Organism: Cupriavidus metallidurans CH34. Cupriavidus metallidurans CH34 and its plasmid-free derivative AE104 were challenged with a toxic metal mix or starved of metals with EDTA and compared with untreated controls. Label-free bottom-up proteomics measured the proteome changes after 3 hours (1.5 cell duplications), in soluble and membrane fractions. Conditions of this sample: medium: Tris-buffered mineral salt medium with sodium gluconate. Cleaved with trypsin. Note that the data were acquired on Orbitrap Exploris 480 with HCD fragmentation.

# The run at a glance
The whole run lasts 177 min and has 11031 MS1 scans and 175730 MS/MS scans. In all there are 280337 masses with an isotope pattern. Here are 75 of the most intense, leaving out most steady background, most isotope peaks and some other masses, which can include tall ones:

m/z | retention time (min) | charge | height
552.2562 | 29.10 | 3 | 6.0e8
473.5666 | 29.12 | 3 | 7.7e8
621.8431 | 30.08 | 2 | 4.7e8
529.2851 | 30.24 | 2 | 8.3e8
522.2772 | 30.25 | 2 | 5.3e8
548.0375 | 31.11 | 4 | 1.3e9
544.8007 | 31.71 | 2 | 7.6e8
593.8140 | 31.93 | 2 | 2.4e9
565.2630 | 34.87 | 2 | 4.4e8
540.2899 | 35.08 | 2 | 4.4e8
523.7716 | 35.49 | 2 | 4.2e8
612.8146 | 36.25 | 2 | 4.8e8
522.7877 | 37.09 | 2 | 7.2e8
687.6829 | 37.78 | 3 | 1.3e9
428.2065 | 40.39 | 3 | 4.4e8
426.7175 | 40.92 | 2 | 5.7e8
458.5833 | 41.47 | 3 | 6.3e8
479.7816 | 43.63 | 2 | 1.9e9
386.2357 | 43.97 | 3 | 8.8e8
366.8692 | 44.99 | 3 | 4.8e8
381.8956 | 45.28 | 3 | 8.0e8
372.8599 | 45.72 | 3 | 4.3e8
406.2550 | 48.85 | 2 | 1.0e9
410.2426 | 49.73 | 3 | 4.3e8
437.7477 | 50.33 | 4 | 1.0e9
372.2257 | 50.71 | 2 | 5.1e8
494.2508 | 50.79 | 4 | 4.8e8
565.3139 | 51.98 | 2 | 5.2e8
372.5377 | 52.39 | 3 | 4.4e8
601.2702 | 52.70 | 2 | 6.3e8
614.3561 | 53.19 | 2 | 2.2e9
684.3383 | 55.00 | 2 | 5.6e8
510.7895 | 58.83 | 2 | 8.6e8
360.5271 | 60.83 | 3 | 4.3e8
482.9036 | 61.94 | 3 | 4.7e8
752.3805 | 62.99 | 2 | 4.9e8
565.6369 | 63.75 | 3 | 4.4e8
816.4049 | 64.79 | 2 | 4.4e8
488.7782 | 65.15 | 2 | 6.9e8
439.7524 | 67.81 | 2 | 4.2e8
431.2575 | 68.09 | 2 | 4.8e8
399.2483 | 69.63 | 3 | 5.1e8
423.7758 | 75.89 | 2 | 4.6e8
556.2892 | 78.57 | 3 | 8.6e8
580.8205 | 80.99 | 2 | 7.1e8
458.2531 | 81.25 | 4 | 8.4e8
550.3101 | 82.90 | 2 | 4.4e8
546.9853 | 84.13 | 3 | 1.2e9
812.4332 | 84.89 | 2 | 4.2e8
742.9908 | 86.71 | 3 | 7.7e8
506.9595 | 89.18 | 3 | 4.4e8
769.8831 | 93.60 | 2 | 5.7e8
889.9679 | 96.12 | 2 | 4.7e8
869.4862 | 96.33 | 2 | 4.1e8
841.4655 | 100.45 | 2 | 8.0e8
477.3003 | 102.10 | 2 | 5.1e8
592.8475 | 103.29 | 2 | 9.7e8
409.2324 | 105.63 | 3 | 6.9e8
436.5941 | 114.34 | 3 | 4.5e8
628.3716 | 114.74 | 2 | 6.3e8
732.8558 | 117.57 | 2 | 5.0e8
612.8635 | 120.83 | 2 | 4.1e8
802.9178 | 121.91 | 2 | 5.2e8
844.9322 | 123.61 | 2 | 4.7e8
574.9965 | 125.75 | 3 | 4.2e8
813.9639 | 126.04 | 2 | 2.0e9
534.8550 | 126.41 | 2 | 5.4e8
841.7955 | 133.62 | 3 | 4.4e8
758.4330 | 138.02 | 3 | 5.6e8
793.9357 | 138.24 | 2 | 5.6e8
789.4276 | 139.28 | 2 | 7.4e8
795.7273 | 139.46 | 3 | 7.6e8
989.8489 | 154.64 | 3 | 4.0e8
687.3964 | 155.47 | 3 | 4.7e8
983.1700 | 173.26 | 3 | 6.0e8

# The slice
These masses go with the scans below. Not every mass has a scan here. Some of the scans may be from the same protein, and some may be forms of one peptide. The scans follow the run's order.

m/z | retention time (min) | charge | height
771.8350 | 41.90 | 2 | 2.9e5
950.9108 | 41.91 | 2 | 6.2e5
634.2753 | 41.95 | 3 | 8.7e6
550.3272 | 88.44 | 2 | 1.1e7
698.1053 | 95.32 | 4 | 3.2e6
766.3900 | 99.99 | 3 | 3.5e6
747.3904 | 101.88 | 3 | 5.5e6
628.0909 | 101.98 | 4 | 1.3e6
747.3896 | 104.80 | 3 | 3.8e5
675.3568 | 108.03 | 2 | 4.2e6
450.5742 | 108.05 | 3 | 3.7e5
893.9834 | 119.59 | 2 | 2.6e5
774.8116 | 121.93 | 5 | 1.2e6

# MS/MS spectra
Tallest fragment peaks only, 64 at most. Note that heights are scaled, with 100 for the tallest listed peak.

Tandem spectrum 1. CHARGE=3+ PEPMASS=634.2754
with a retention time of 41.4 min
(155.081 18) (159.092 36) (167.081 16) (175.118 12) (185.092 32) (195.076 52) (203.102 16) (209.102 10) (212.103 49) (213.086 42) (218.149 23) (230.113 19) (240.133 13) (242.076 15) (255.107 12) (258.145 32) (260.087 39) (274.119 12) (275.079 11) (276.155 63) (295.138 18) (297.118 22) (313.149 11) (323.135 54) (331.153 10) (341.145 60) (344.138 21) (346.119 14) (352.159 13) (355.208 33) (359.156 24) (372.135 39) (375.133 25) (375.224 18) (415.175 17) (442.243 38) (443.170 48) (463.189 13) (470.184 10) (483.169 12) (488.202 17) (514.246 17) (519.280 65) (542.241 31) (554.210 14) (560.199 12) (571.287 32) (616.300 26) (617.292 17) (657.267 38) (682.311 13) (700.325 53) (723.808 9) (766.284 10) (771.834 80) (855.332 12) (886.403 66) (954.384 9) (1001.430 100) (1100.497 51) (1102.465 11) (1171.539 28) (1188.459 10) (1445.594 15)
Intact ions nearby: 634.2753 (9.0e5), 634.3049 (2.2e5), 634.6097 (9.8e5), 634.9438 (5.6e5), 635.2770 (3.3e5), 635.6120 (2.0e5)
Peak identities:
218.149 → y2+
355.208 → y3+
442.243 → y4+
571.287 → y5+
700.325 → y6+
886.403 → y7+
1001.430 → y8+
1100.497 → y9+
1171.539 → y10+
771.834 → y14++
359.156 → b3+
682.311 → y6-H2O+
542.241 → y9-NH3++
213.086 → b2-H2O+
341.145 → b3-H2O+
203.102 → a2+
155.081 → int(PG)
209.102 → int(HA)
212.103 → int(PGG)
230.113 → int(TQ)
275.079 → int(GGC[Carbamidomethyl])
346.119 → int(GGC[Carbamidomethyl]A)
372.135 → int(PGGC[Carbamidomethyl])
443.170 → int(PGGC[Carbamidomethyl]A)
560.199 → int(DWEE)
159.092 → immonium W
Rank 1: ETQPGGC[Carbamidomethyl]AVDWEESHAK (99%)

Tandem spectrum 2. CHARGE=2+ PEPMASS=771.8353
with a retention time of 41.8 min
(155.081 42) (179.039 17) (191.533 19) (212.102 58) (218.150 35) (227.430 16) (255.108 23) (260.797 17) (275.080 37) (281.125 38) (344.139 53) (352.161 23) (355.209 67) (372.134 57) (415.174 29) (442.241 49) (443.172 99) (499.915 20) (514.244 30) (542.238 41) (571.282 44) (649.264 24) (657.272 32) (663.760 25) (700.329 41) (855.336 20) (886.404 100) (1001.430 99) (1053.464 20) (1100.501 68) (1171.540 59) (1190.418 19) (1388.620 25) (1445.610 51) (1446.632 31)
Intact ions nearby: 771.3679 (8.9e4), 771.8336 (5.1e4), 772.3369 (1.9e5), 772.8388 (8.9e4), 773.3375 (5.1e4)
Against scan 1, this peptide measures about 358.15 Da lighter. The peaks in common include that scan's y3+, y4+, y5+, y6+, y7+, y8+, y9+ and y10+.
Peak identities:
218.150 → y2+
355.209 → y3+
442.241 → y4+
571.282 → y5+
700.329 → y6+
886.404 → y7+
1001.430 → y8+
1100.501 → y9+
1171.540 → y10+
1445.610 → y13+
155.081 → b2+
212.102 → b3+
372.134 → b4+
443.172 → b5+
542.238 → b6+
657.272 → b7+
344.139 → a4+
415.174 → a5+
514.244 → a6+
275.080 → int(GGC[Carbamidomethyl])
Rank 1: PGGC[Carbamidomethyl]AVDWEESHAK (99%)

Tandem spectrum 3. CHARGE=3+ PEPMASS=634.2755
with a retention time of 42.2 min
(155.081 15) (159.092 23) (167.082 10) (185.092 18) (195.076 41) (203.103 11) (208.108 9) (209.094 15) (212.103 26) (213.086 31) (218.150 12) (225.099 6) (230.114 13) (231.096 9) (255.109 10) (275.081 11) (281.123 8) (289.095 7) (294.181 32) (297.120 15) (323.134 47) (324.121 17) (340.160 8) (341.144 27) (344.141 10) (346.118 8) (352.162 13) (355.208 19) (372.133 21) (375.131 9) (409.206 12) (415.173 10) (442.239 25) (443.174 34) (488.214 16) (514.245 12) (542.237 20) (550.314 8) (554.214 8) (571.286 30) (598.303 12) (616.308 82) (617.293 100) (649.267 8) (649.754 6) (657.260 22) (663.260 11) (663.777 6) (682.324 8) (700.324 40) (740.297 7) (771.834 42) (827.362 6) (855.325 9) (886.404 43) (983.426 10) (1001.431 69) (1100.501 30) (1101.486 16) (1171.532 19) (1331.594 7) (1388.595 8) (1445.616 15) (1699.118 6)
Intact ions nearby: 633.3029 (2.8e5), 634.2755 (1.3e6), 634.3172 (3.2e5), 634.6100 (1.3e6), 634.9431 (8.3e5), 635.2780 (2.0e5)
The same precursor as scan 1. Shared peaks include scan 1's y4+, y5+, y6+, y7+, y8+, y9+, y10+ and y14++.
Peak identities:
218.150 → y2+
355.208 → y3+
442.239 → y4+
571.286 → y5+
700.324 → y6+
886.404 → y7+
1001.431 → y8+
1100.501 → y9+
1171.532 → y10+
1388.595 → y12+
1445.616 → y13+
771.834 → y14++
231.096 → b2+
682.324 → y6-H2O+
983.426 → y8-H2O+
542.237 → y9-NH3++
827.362 → y15-NH3++
213.086 → b2-H2O+
341.144 → b3-H2O+
203.103 → a2+
212.103 → int(PGG)
275.081 → int(GGC[Carbamidomethyl])
289.095 → int(GC[Carbamidomethyl]A)
340.160 → int(QPGG)
346.118 → int(GGC[Carbamidomethyl]A)
372.133 → int(PGGC[Carbamidomethyl])
443.174 → int(PGGC[Carbamidomethyl]A)
159.092 → immonium W
Rank 1: ETQPGGC[Carbamidomethyl]AVDWEESHAK (99%)

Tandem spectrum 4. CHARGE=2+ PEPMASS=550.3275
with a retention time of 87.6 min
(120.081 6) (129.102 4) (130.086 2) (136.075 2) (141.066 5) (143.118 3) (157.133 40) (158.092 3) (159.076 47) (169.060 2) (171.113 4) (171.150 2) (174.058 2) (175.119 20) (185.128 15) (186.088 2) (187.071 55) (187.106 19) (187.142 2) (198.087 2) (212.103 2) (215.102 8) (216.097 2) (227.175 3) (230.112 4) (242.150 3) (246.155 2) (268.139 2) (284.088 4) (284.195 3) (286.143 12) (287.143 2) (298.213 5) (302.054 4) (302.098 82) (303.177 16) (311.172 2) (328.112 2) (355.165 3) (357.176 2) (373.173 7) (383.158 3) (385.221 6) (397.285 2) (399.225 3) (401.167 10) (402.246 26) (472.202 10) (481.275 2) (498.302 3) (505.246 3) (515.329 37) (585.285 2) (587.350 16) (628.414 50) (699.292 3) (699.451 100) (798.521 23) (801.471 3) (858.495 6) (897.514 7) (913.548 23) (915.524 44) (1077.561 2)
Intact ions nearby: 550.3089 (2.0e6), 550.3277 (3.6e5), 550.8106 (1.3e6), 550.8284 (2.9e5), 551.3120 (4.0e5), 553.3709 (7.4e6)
Peak identities:
175.119 → y1+
587.350 → y5+
858.495 → y8+
915.524 → y9+
185.128 → b2+
242.150 → b3+
158.092 → y1-NH3+
897.514 → y9-H2O+
157.133 → a2+
Rank 1: ALGGTLGLLER (98%)

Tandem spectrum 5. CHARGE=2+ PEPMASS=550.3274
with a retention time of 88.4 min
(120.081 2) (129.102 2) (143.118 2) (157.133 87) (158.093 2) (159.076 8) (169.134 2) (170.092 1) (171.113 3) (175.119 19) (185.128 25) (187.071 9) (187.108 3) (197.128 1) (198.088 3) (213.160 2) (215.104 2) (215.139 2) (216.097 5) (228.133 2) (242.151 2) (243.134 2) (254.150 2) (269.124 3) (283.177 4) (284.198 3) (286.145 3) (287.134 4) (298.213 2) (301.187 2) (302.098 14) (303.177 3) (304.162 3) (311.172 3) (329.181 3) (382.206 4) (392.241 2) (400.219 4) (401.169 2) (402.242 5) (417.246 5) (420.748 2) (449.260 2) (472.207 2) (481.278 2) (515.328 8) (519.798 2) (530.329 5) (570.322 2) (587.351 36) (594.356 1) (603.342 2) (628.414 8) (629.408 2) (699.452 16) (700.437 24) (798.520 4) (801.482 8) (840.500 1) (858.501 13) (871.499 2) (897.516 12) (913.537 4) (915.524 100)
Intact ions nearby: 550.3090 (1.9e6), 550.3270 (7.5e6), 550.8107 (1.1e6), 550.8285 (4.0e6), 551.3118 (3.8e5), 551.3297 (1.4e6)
The same precursor as scan 4. Shared peaks include that scan's b2+, b3+, y1+, y5+, y8+ and y9+.
Peak identities:
175.119 → y1+
304.162 → y2+
417.246 → y3+
530.329 → y4+
587.351 → y5+
700.437 → y6+
801.482 → y7+
858.501 → y8+
915.524 → y9+
185.128 → b2+
242.151 → b3+
400.219 → b5+
570.322 → b7+
158.093 → y1-NH3+
287.134 → y2-NH3+
392.241 → y7-H2O++
840.500 → y8-H2O+
420.748 → y8-H2O++
897.516 → y9-H2O+
449.260 → y9-H2O++
382.206 → b5-H2O+
157.133 → a2+
143.118 → int(LG-CO)
159.076 → int(GT)
171.113 → int(LG)
197.128 → int(TL-H2O)
198.088 → int(GGT-H2O)
215.139 → int(TL)
216.097 → int(GGT)
228.133 → int(LGG)
243.134 → int(LE)
284.198 → int(LGL)
329.181 → int(LGGT)
Rank 1: ALGGTLGLLER (99%)

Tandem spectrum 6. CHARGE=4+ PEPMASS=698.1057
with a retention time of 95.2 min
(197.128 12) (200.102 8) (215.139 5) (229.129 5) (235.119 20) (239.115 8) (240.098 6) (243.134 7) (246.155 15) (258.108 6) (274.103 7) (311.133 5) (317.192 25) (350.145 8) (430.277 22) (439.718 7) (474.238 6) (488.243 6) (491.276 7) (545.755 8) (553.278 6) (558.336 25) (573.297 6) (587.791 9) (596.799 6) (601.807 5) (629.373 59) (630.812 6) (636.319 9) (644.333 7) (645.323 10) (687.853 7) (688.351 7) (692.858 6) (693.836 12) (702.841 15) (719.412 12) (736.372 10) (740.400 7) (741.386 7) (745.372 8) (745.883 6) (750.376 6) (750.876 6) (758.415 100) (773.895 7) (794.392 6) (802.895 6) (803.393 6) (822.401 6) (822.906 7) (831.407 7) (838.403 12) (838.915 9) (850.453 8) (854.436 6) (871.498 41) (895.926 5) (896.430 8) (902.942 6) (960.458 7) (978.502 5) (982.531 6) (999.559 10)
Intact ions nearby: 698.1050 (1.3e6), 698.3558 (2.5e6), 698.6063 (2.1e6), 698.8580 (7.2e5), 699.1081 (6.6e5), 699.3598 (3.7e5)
Peak identities:
246.155 → y2+
317.192 → y3+
430.277 → y4+
558.336 → y5+
629.373 → y6+
758.415 → y7+
871.498 → y8+
999.559 → y9+
850.453 → y17++
350.145 → b3+
896.430 → b8+
545.755 → b10++
630.812 → b12++
702.841 → b14++
802.895 → b16++
831.407 → b17++
895.926 → b18++
229.129 → y2-NH3+
740.400 → y7-H2O+
741.386 → y7-NH3+
982.531 → y9-NH3+
491.276 → y9-H2O++
750.376 → b15-H2O++
822.401 → b17-H2O++
200.102 → int(AQ)
215.139 → int(IE-CO)
235.119 → int(PH)
239.115 → int(HT)
240.098 → int(EQ-H2O)
243.134 → int(IE)
258.108 → int(EQ)
274.103 → int(SGE)
750.876 → b15-H2O++ M+1
803.393 → b16++ M+1
822.906 → b17-H2O++ M+1
Rank 1: DPHTFLQGGHVAGSLSGEQIEAQIAAR (99%)

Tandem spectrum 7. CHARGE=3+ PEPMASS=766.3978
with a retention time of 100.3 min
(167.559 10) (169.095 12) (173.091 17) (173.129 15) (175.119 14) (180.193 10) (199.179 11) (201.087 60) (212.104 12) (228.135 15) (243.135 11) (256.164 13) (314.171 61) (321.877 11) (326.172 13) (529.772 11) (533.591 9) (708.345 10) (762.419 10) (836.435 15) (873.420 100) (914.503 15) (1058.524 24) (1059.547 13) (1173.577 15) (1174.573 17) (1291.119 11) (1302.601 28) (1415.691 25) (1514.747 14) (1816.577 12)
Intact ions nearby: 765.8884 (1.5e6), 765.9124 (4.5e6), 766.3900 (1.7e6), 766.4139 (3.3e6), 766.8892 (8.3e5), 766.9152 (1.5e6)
Peak identities:
175.119 → y1+
873.420 → y8+
1058.524 → y9+
529.772 → y9++
1173.577 → y10+
1302.601 → y11+
1415.691 → y12+
708.345 → y12++
1514.747 → y13+
201.087 → b2+
314.171 → b3+
173.091 → a2+
212.104 → int(PGG)
228.135 → int(AGV)
243.135 → int(EL)
256.164 → int(GVV)
1174.573 → y10+ M+1
Rank 1: AELLEAGVVLEDK[Carbamidomethyl]PGGATEWR (40%)

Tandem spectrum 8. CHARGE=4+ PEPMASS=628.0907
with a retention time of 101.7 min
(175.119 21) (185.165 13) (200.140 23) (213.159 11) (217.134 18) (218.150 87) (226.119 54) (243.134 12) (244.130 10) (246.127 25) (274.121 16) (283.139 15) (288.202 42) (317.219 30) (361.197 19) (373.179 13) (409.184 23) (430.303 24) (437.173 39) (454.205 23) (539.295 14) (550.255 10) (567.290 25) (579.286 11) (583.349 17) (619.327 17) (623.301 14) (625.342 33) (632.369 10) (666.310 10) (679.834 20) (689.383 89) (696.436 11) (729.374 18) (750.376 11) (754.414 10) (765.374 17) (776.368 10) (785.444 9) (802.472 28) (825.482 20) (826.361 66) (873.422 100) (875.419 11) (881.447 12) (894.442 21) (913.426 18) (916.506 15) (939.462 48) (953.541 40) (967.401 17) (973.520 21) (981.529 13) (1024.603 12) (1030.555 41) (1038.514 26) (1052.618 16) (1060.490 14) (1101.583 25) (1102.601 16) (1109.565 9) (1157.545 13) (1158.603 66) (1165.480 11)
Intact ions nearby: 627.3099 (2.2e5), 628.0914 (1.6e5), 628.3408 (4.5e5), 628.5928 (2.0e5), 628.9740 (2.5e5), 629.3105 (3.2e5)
Peak identities:
175.119 → y1+
361.197 → y2+
776.368 → y7+
873.422 → y8+
623.301 → y11++
679.834 → y12++
729.374 → y13++
583.349 → b5+
696.436 → b6+
825.482 → b7+
953.541 → b9+
1052.618 → b10+
550.255 → y10-NH3++
283.139 → int(PGGA)
Rank 1: IRAELLEAGVVLEDKPGGATEWR (99%)

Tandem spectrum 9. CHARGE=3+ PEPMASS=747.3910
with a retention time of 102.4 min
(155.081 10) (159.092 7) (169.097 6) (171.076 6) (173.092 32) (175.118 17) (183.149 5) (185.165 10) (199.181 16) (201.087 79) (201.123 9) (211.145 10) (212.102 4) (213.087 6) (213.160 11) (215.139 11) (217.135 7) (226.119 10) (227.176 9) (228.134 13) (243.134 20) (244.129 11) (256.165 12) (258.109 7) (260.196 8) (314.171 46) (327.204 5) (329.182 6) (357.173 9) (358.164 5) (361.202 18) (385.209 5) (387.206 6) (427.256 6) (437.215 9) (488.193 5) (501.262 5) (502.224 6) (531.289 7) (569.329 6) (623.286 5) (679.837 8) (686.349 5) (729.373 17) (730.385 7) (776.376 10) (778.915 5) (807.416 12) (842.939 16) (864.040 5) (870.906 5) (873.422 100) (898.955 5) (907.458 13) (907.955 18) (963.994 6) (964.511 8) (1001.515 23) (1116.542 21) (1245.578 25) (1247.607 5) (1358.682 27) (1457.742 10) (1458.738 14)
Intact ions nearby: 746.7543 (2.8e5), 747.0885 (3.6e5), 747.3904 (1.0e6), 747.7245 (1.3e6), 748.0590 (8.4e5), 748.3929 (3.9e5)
Against scan 8, this peptide measures about 269.18 Da lighter. Shared peaks include scan 8's y1+, y2+, y7+, y8+, y12++ and y13++. Moved by the same mass: scan 8's b5+ to 314.171 (b3+ here), b6+ to 427.256 (b4+ here).
Peak identities:
175.118 → y1+
361.202 → y2+
776.376 → y7+
873.422 → y8+
437.215 → y8++
1001.515 → y9+
501.262 → y9++
1116.542 → y10+
1245.578 → y11+
1358.682 → y12+
679.837 → y12++
1457.742 → y13+
729.373 → y13++
778.915 → y14++
807.416 → y15++
842.939 → y16++
907.458 → y17++
963.994 → y18++
201.087 → b2+
314.171 → b3+
427.256 → b4+
898.955 → y17-NH3++
173.092 → a2+
155.081 → int(PG)
185.165 → int(VL-CO)
199.181 → int(LL-CO)
212.102 → int(PGG)
213.160 → int(VL)
215.139 → int(EL-CO)
227.176 → int(LL)
228.134 → int(AGV)
243.134 → int(EL)
244.129 → int(DK)
256.165 → int(GVV)
258.109 → int(EAG)
327.204 → int(AGVV)
159.092 → immonium W
907.955 → y17++ M+1
1458.738 → y13+ M+1
Rank 1: AELLEAGVVLEDKPGGATEWR (99%)

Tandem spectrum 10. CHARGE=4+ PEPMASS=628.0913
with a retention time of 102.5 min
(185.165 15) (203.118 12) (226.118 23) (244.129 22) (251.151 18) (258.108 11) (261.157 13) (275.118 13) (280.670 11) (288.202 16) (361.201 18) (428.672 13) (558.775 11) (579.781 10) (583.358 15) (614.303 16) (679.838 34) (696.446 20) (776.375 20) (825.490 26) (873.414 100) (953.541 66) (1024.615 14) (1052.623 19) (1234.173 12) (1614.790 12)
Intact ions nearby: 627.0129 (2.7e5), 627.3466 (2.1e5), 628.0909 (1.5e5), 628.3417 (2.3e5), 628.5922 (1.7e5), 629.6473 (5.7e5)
Same precursor as scan 8. The peaks in common include scan 8's b6+, b7+, b9+, b10+, y2+, y7+, y8+ and y12++.
Peak identities:
361.201 → y2+
776.375 → y7+
873.414 → y8+
558.775 → y10++
679.838 → y12++
583.358 → b5+
696.446 → b6+
825.490 → b7+
953.541 → b9+
1052.623 → b10+
614.303 → y11-H2O++
1024.615 → a10+
244.129 → int(DK)
258.108 → int(EAG)
Rank 1: IRAELLEAGVVLEDKPGGATEWR (90%)

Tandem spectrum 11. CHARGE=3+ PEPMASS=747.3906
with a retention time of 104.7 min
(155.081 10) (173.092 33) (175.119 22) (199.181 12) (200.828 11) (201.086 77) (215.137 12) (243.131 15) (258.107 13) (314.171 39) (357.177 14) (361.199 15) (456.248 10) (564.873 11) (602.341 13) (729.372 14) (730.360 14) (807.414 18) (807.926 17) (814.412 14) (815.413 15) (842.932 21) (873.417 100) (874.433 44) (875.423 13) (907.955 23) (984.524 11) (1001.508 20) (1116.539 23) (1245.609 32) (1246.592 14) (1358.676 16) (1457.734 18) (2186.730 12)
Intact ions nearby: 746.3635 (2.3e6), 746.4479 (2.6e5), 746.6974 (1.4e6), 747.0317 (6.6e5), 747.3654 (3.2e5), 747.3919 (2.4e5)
Same precursor as scan 9, but 2 min later. Recurring here: that scan's y8+, y9+, y10+, y12+, y13+, y13++, y15++ and y16++.
Peak identities:
175.119 → y1+
361.199 → y2+
873.417 → y8+
1001.508 → y9+
1116.539 → y10+
1358.676 → y12+
1457.734 → y13+
729.372 → y13++
807.414 → y15++
842.932 → y16++
201.086 → b2+
314.171 → b3+
173.092 → a2+
155.081 → int(PG)
215.137 → int(EL-CO)
243.131 → int(EL)
258.107 → int(EAG)
357.177 → int(EAGV)
Rank 1: AELLEAGVVLEDKPGGATEWR (99%)

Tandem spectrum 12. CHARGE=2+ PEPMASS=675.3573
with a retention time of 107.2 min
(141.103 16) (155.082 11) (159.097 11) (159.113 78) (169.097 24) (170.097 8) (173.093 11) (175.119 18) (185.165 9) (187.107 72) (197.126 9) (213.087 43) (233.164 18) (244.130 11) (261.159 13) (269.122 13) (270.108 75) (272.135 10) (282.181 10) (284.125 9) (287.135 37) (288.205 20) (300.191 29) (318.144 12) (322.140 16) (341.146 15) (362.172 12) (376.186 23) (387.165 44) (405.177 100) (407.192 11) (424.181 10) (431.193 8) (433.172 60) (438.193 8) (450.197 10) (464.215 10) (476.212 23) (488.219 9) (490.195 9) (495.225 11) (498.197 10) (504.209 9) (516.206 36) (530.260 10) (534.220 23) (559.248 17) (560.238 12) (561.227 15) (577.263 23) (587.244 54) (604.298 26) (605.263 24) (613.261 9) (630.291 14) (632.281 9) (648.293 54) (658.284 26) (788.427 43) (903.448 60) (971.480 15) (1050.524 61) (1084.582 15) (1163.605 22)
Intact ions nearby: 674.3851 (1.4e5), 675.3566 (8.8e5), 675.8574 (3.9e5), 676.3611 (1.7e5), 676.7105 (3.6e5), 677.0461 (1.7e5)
Peak identities:
175.119 → y1+
604.298 → y5+
788.427 → y7+
903.448 → y8+
1050.524 → y9+
1163.605 → y10+
187.107 → b2+
300.191 → b3+
272.135 → y2-NH3+
169.097 → b2-H2O+
282.181 → b3-H2O+
159.113 → a2+
376.186 → int(LFD)
Rank 1: SVLFDLASEVNR (99%)

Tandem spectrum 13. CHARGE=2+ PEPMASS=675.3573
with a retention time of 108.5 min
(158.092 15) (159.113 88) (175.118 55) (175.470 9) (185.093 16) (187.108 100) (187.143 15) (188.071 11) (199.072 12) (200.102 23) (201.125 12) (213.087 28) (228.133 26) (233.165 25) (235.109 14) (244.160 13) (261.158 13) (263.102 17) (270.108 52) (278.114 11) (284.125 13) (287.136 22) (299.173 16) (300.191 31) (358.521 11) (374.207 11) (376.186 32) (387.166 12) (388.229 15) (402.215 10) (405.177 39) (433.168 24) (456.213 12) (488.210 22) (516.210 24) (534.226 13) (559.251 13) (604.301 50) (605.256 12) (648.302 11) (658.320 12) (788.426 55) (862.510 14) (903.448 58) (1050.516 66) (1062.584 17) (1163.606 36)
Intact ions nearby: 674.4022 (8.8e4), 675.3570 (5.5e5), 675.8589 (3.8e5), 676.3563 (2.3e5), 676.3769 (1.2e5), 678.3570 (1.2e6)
Same precursor as scan 12. Recurring here: that scan's b2+, b3+, y1+, y5+, y7+, y8+, y9+ and y10+.
Peak identities:
175.118 → y1+
388.229 → y3+
604.301 → y5+
788.426 → y7+
903.448 → y8+
1050.516 → y9+
1163.606 → y10+
187.108 → b2+
300.191 → b3+
158.092 → y1-NH3+
658.320 → y6-NH3+
159.113 → a2+
233.165 → int(LF-CO)
235.109 → int(FD-CO)
261.158 → int(LF)
263.102 → int(FD)
376.186 → int(LFD)
Rank 1: SVLFDLASEVNR (99%)

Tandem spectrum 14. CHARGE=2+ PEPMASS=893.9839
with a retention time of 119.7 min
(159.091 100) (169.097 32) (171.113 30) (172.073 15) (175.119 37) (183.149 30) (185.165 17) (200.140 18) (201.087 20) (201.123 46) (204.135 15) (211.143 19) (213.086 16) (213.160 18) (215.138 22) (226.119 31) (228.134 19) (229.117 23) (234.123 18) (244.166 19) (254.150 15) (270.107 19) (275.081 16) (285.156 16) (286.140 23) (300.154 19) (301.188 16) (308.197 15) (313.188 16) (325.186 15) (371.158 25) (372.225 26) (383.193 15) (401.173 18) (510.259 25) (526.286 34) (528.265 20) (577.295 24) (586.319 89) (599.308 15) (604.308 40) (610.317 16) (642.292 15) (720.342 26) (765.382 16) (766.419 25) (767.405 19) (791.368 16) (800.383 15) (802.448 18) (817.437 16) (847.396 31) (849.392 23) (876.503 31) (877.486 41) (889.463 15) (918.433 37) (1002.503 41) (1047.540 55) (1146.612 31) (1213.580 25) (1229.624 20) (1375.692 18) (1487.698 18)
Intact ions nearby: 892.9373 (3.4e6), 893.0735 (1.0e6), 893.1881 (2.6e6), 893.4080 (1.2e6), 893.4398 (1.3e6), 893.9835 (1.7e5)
Peak identities:
244.166 → y2+
301.188 → y3+
372.225 → y4+
802.448 → y8+
889.463 → y9+
1047.540 → y11+
1146.612 → y12+
300.154 → b3+
528.265 → b5+
510.259 → b5-H2O+
215.138 → a2+
Rank 1: ELGLDLVSASPYGIAGPK (99%)

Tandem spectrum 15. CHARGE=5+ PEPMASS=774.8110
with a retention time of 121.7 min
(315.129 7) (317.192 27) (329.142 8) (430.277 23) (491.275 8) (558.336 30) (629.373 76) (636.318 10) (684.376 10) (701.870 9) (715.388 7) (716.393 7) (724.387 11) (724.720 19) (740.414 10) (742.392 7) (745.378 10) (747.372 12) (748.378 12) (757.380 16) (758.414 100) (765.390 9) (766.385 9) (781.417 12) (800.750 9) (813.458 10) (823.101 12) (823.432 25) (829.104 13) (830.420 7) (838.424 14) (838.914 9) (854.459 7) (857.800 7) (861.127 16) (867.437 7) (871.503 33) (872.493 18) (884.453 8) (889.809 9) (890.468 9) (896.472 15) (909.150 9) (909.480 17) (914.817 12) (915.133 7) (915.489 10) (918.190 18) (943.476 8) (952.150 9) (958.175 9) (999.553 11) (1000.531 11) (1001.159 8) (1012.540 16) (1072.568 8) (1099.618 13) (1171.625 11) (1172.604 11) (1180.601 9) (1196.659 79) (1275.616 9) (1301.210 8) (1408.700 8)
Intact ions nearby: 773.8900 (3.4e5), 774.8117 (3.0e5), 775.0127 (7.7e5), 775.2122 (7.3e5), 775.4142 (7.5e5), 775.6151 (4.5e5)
Relative to scan 6, this peptide measures about 1080.62 Da heavier. Recurring here: scan 6's y3+, y4+, y5+, y6+, y7+, y8+ and y9+.
Peak identities:
317.192 → y3+
430.277 → y4+
558.336 → y5+
629.373 → y6+
758.414 → y7+
871.503 → y8+
999.553 → y9+
765.390 → y15++
1196.659 → b12+
724.387 → b21+++
829.104 → b25+++
914.817 → b28+++
1000.531 → b30+++
740.414 → y7-H2O+
854.459 → y8-NH3+
491.275 → y9-H2O++
684.376 → y13-H2O++
315.129 → int(GEQ)
724.720 → b21+++ M+1
Rank 1: ALGGTLGLLERDPHTFLQGGHVAGSLSGEQIEAQIAAR (90%)

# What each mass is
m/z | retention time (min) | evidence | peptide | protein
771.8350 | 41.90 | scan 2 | PGGC[Carbamidomethyl]AVDWEESHAK | cysS
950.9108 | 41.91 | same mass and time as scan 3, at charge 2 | ETQPGGC[Carbamidomethyl]AVDWEESHAK | cysS
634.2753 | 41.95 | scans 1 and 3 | ETQPGGC[Carbamidomethyl]AVDWEESHAK | cysS
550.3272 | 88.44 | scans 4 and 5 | ALGGTLGLLER | cysS
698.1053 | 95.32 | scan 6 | DPHTFLQGGHVAGSLSGEQIEAQIAAR | cysS
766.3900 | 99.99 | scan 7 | AELLEAGVVLEDK[Carbamidomethyl]PGGATEWR (only a guess) | cysS, if the peptide is right
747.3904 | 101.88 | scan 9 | AELLEAGVVLEDKPGGATEWR | cysS
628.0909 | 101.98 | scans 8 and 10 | IRAELLEAGVVLEDKPGGATEWR | cysS
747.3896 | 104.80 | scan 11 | AELLEAGVVLEDKPGGATEWR | cysS
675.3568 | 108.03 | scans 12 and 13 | SVLFDLASEVNR | cysS
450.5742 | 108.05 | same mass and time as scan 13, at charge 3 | SVLFDLASEVNR | cysS
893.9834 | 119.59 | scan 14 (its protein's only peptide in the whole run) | ELGLDLVSASPYGIAGPK | bugT (rests on one peptide)
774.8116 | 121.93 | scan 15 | ALGGTLGLLERDPHTFLQGGHVAGSLSGEQIEAQIAAR | cysS

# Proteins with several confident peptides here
- Scans 1, 2, 3, 4, 5, 6, 8, 9, 10, 11, 12, 13 and 15: 8 peptides of Cysteine--tRNA ligase (cysS, Q1LPF5). These scans cover residues 359-375, 392-403, 415-452 and 467-489 of its 491 residues. Scan 7 may belong here too.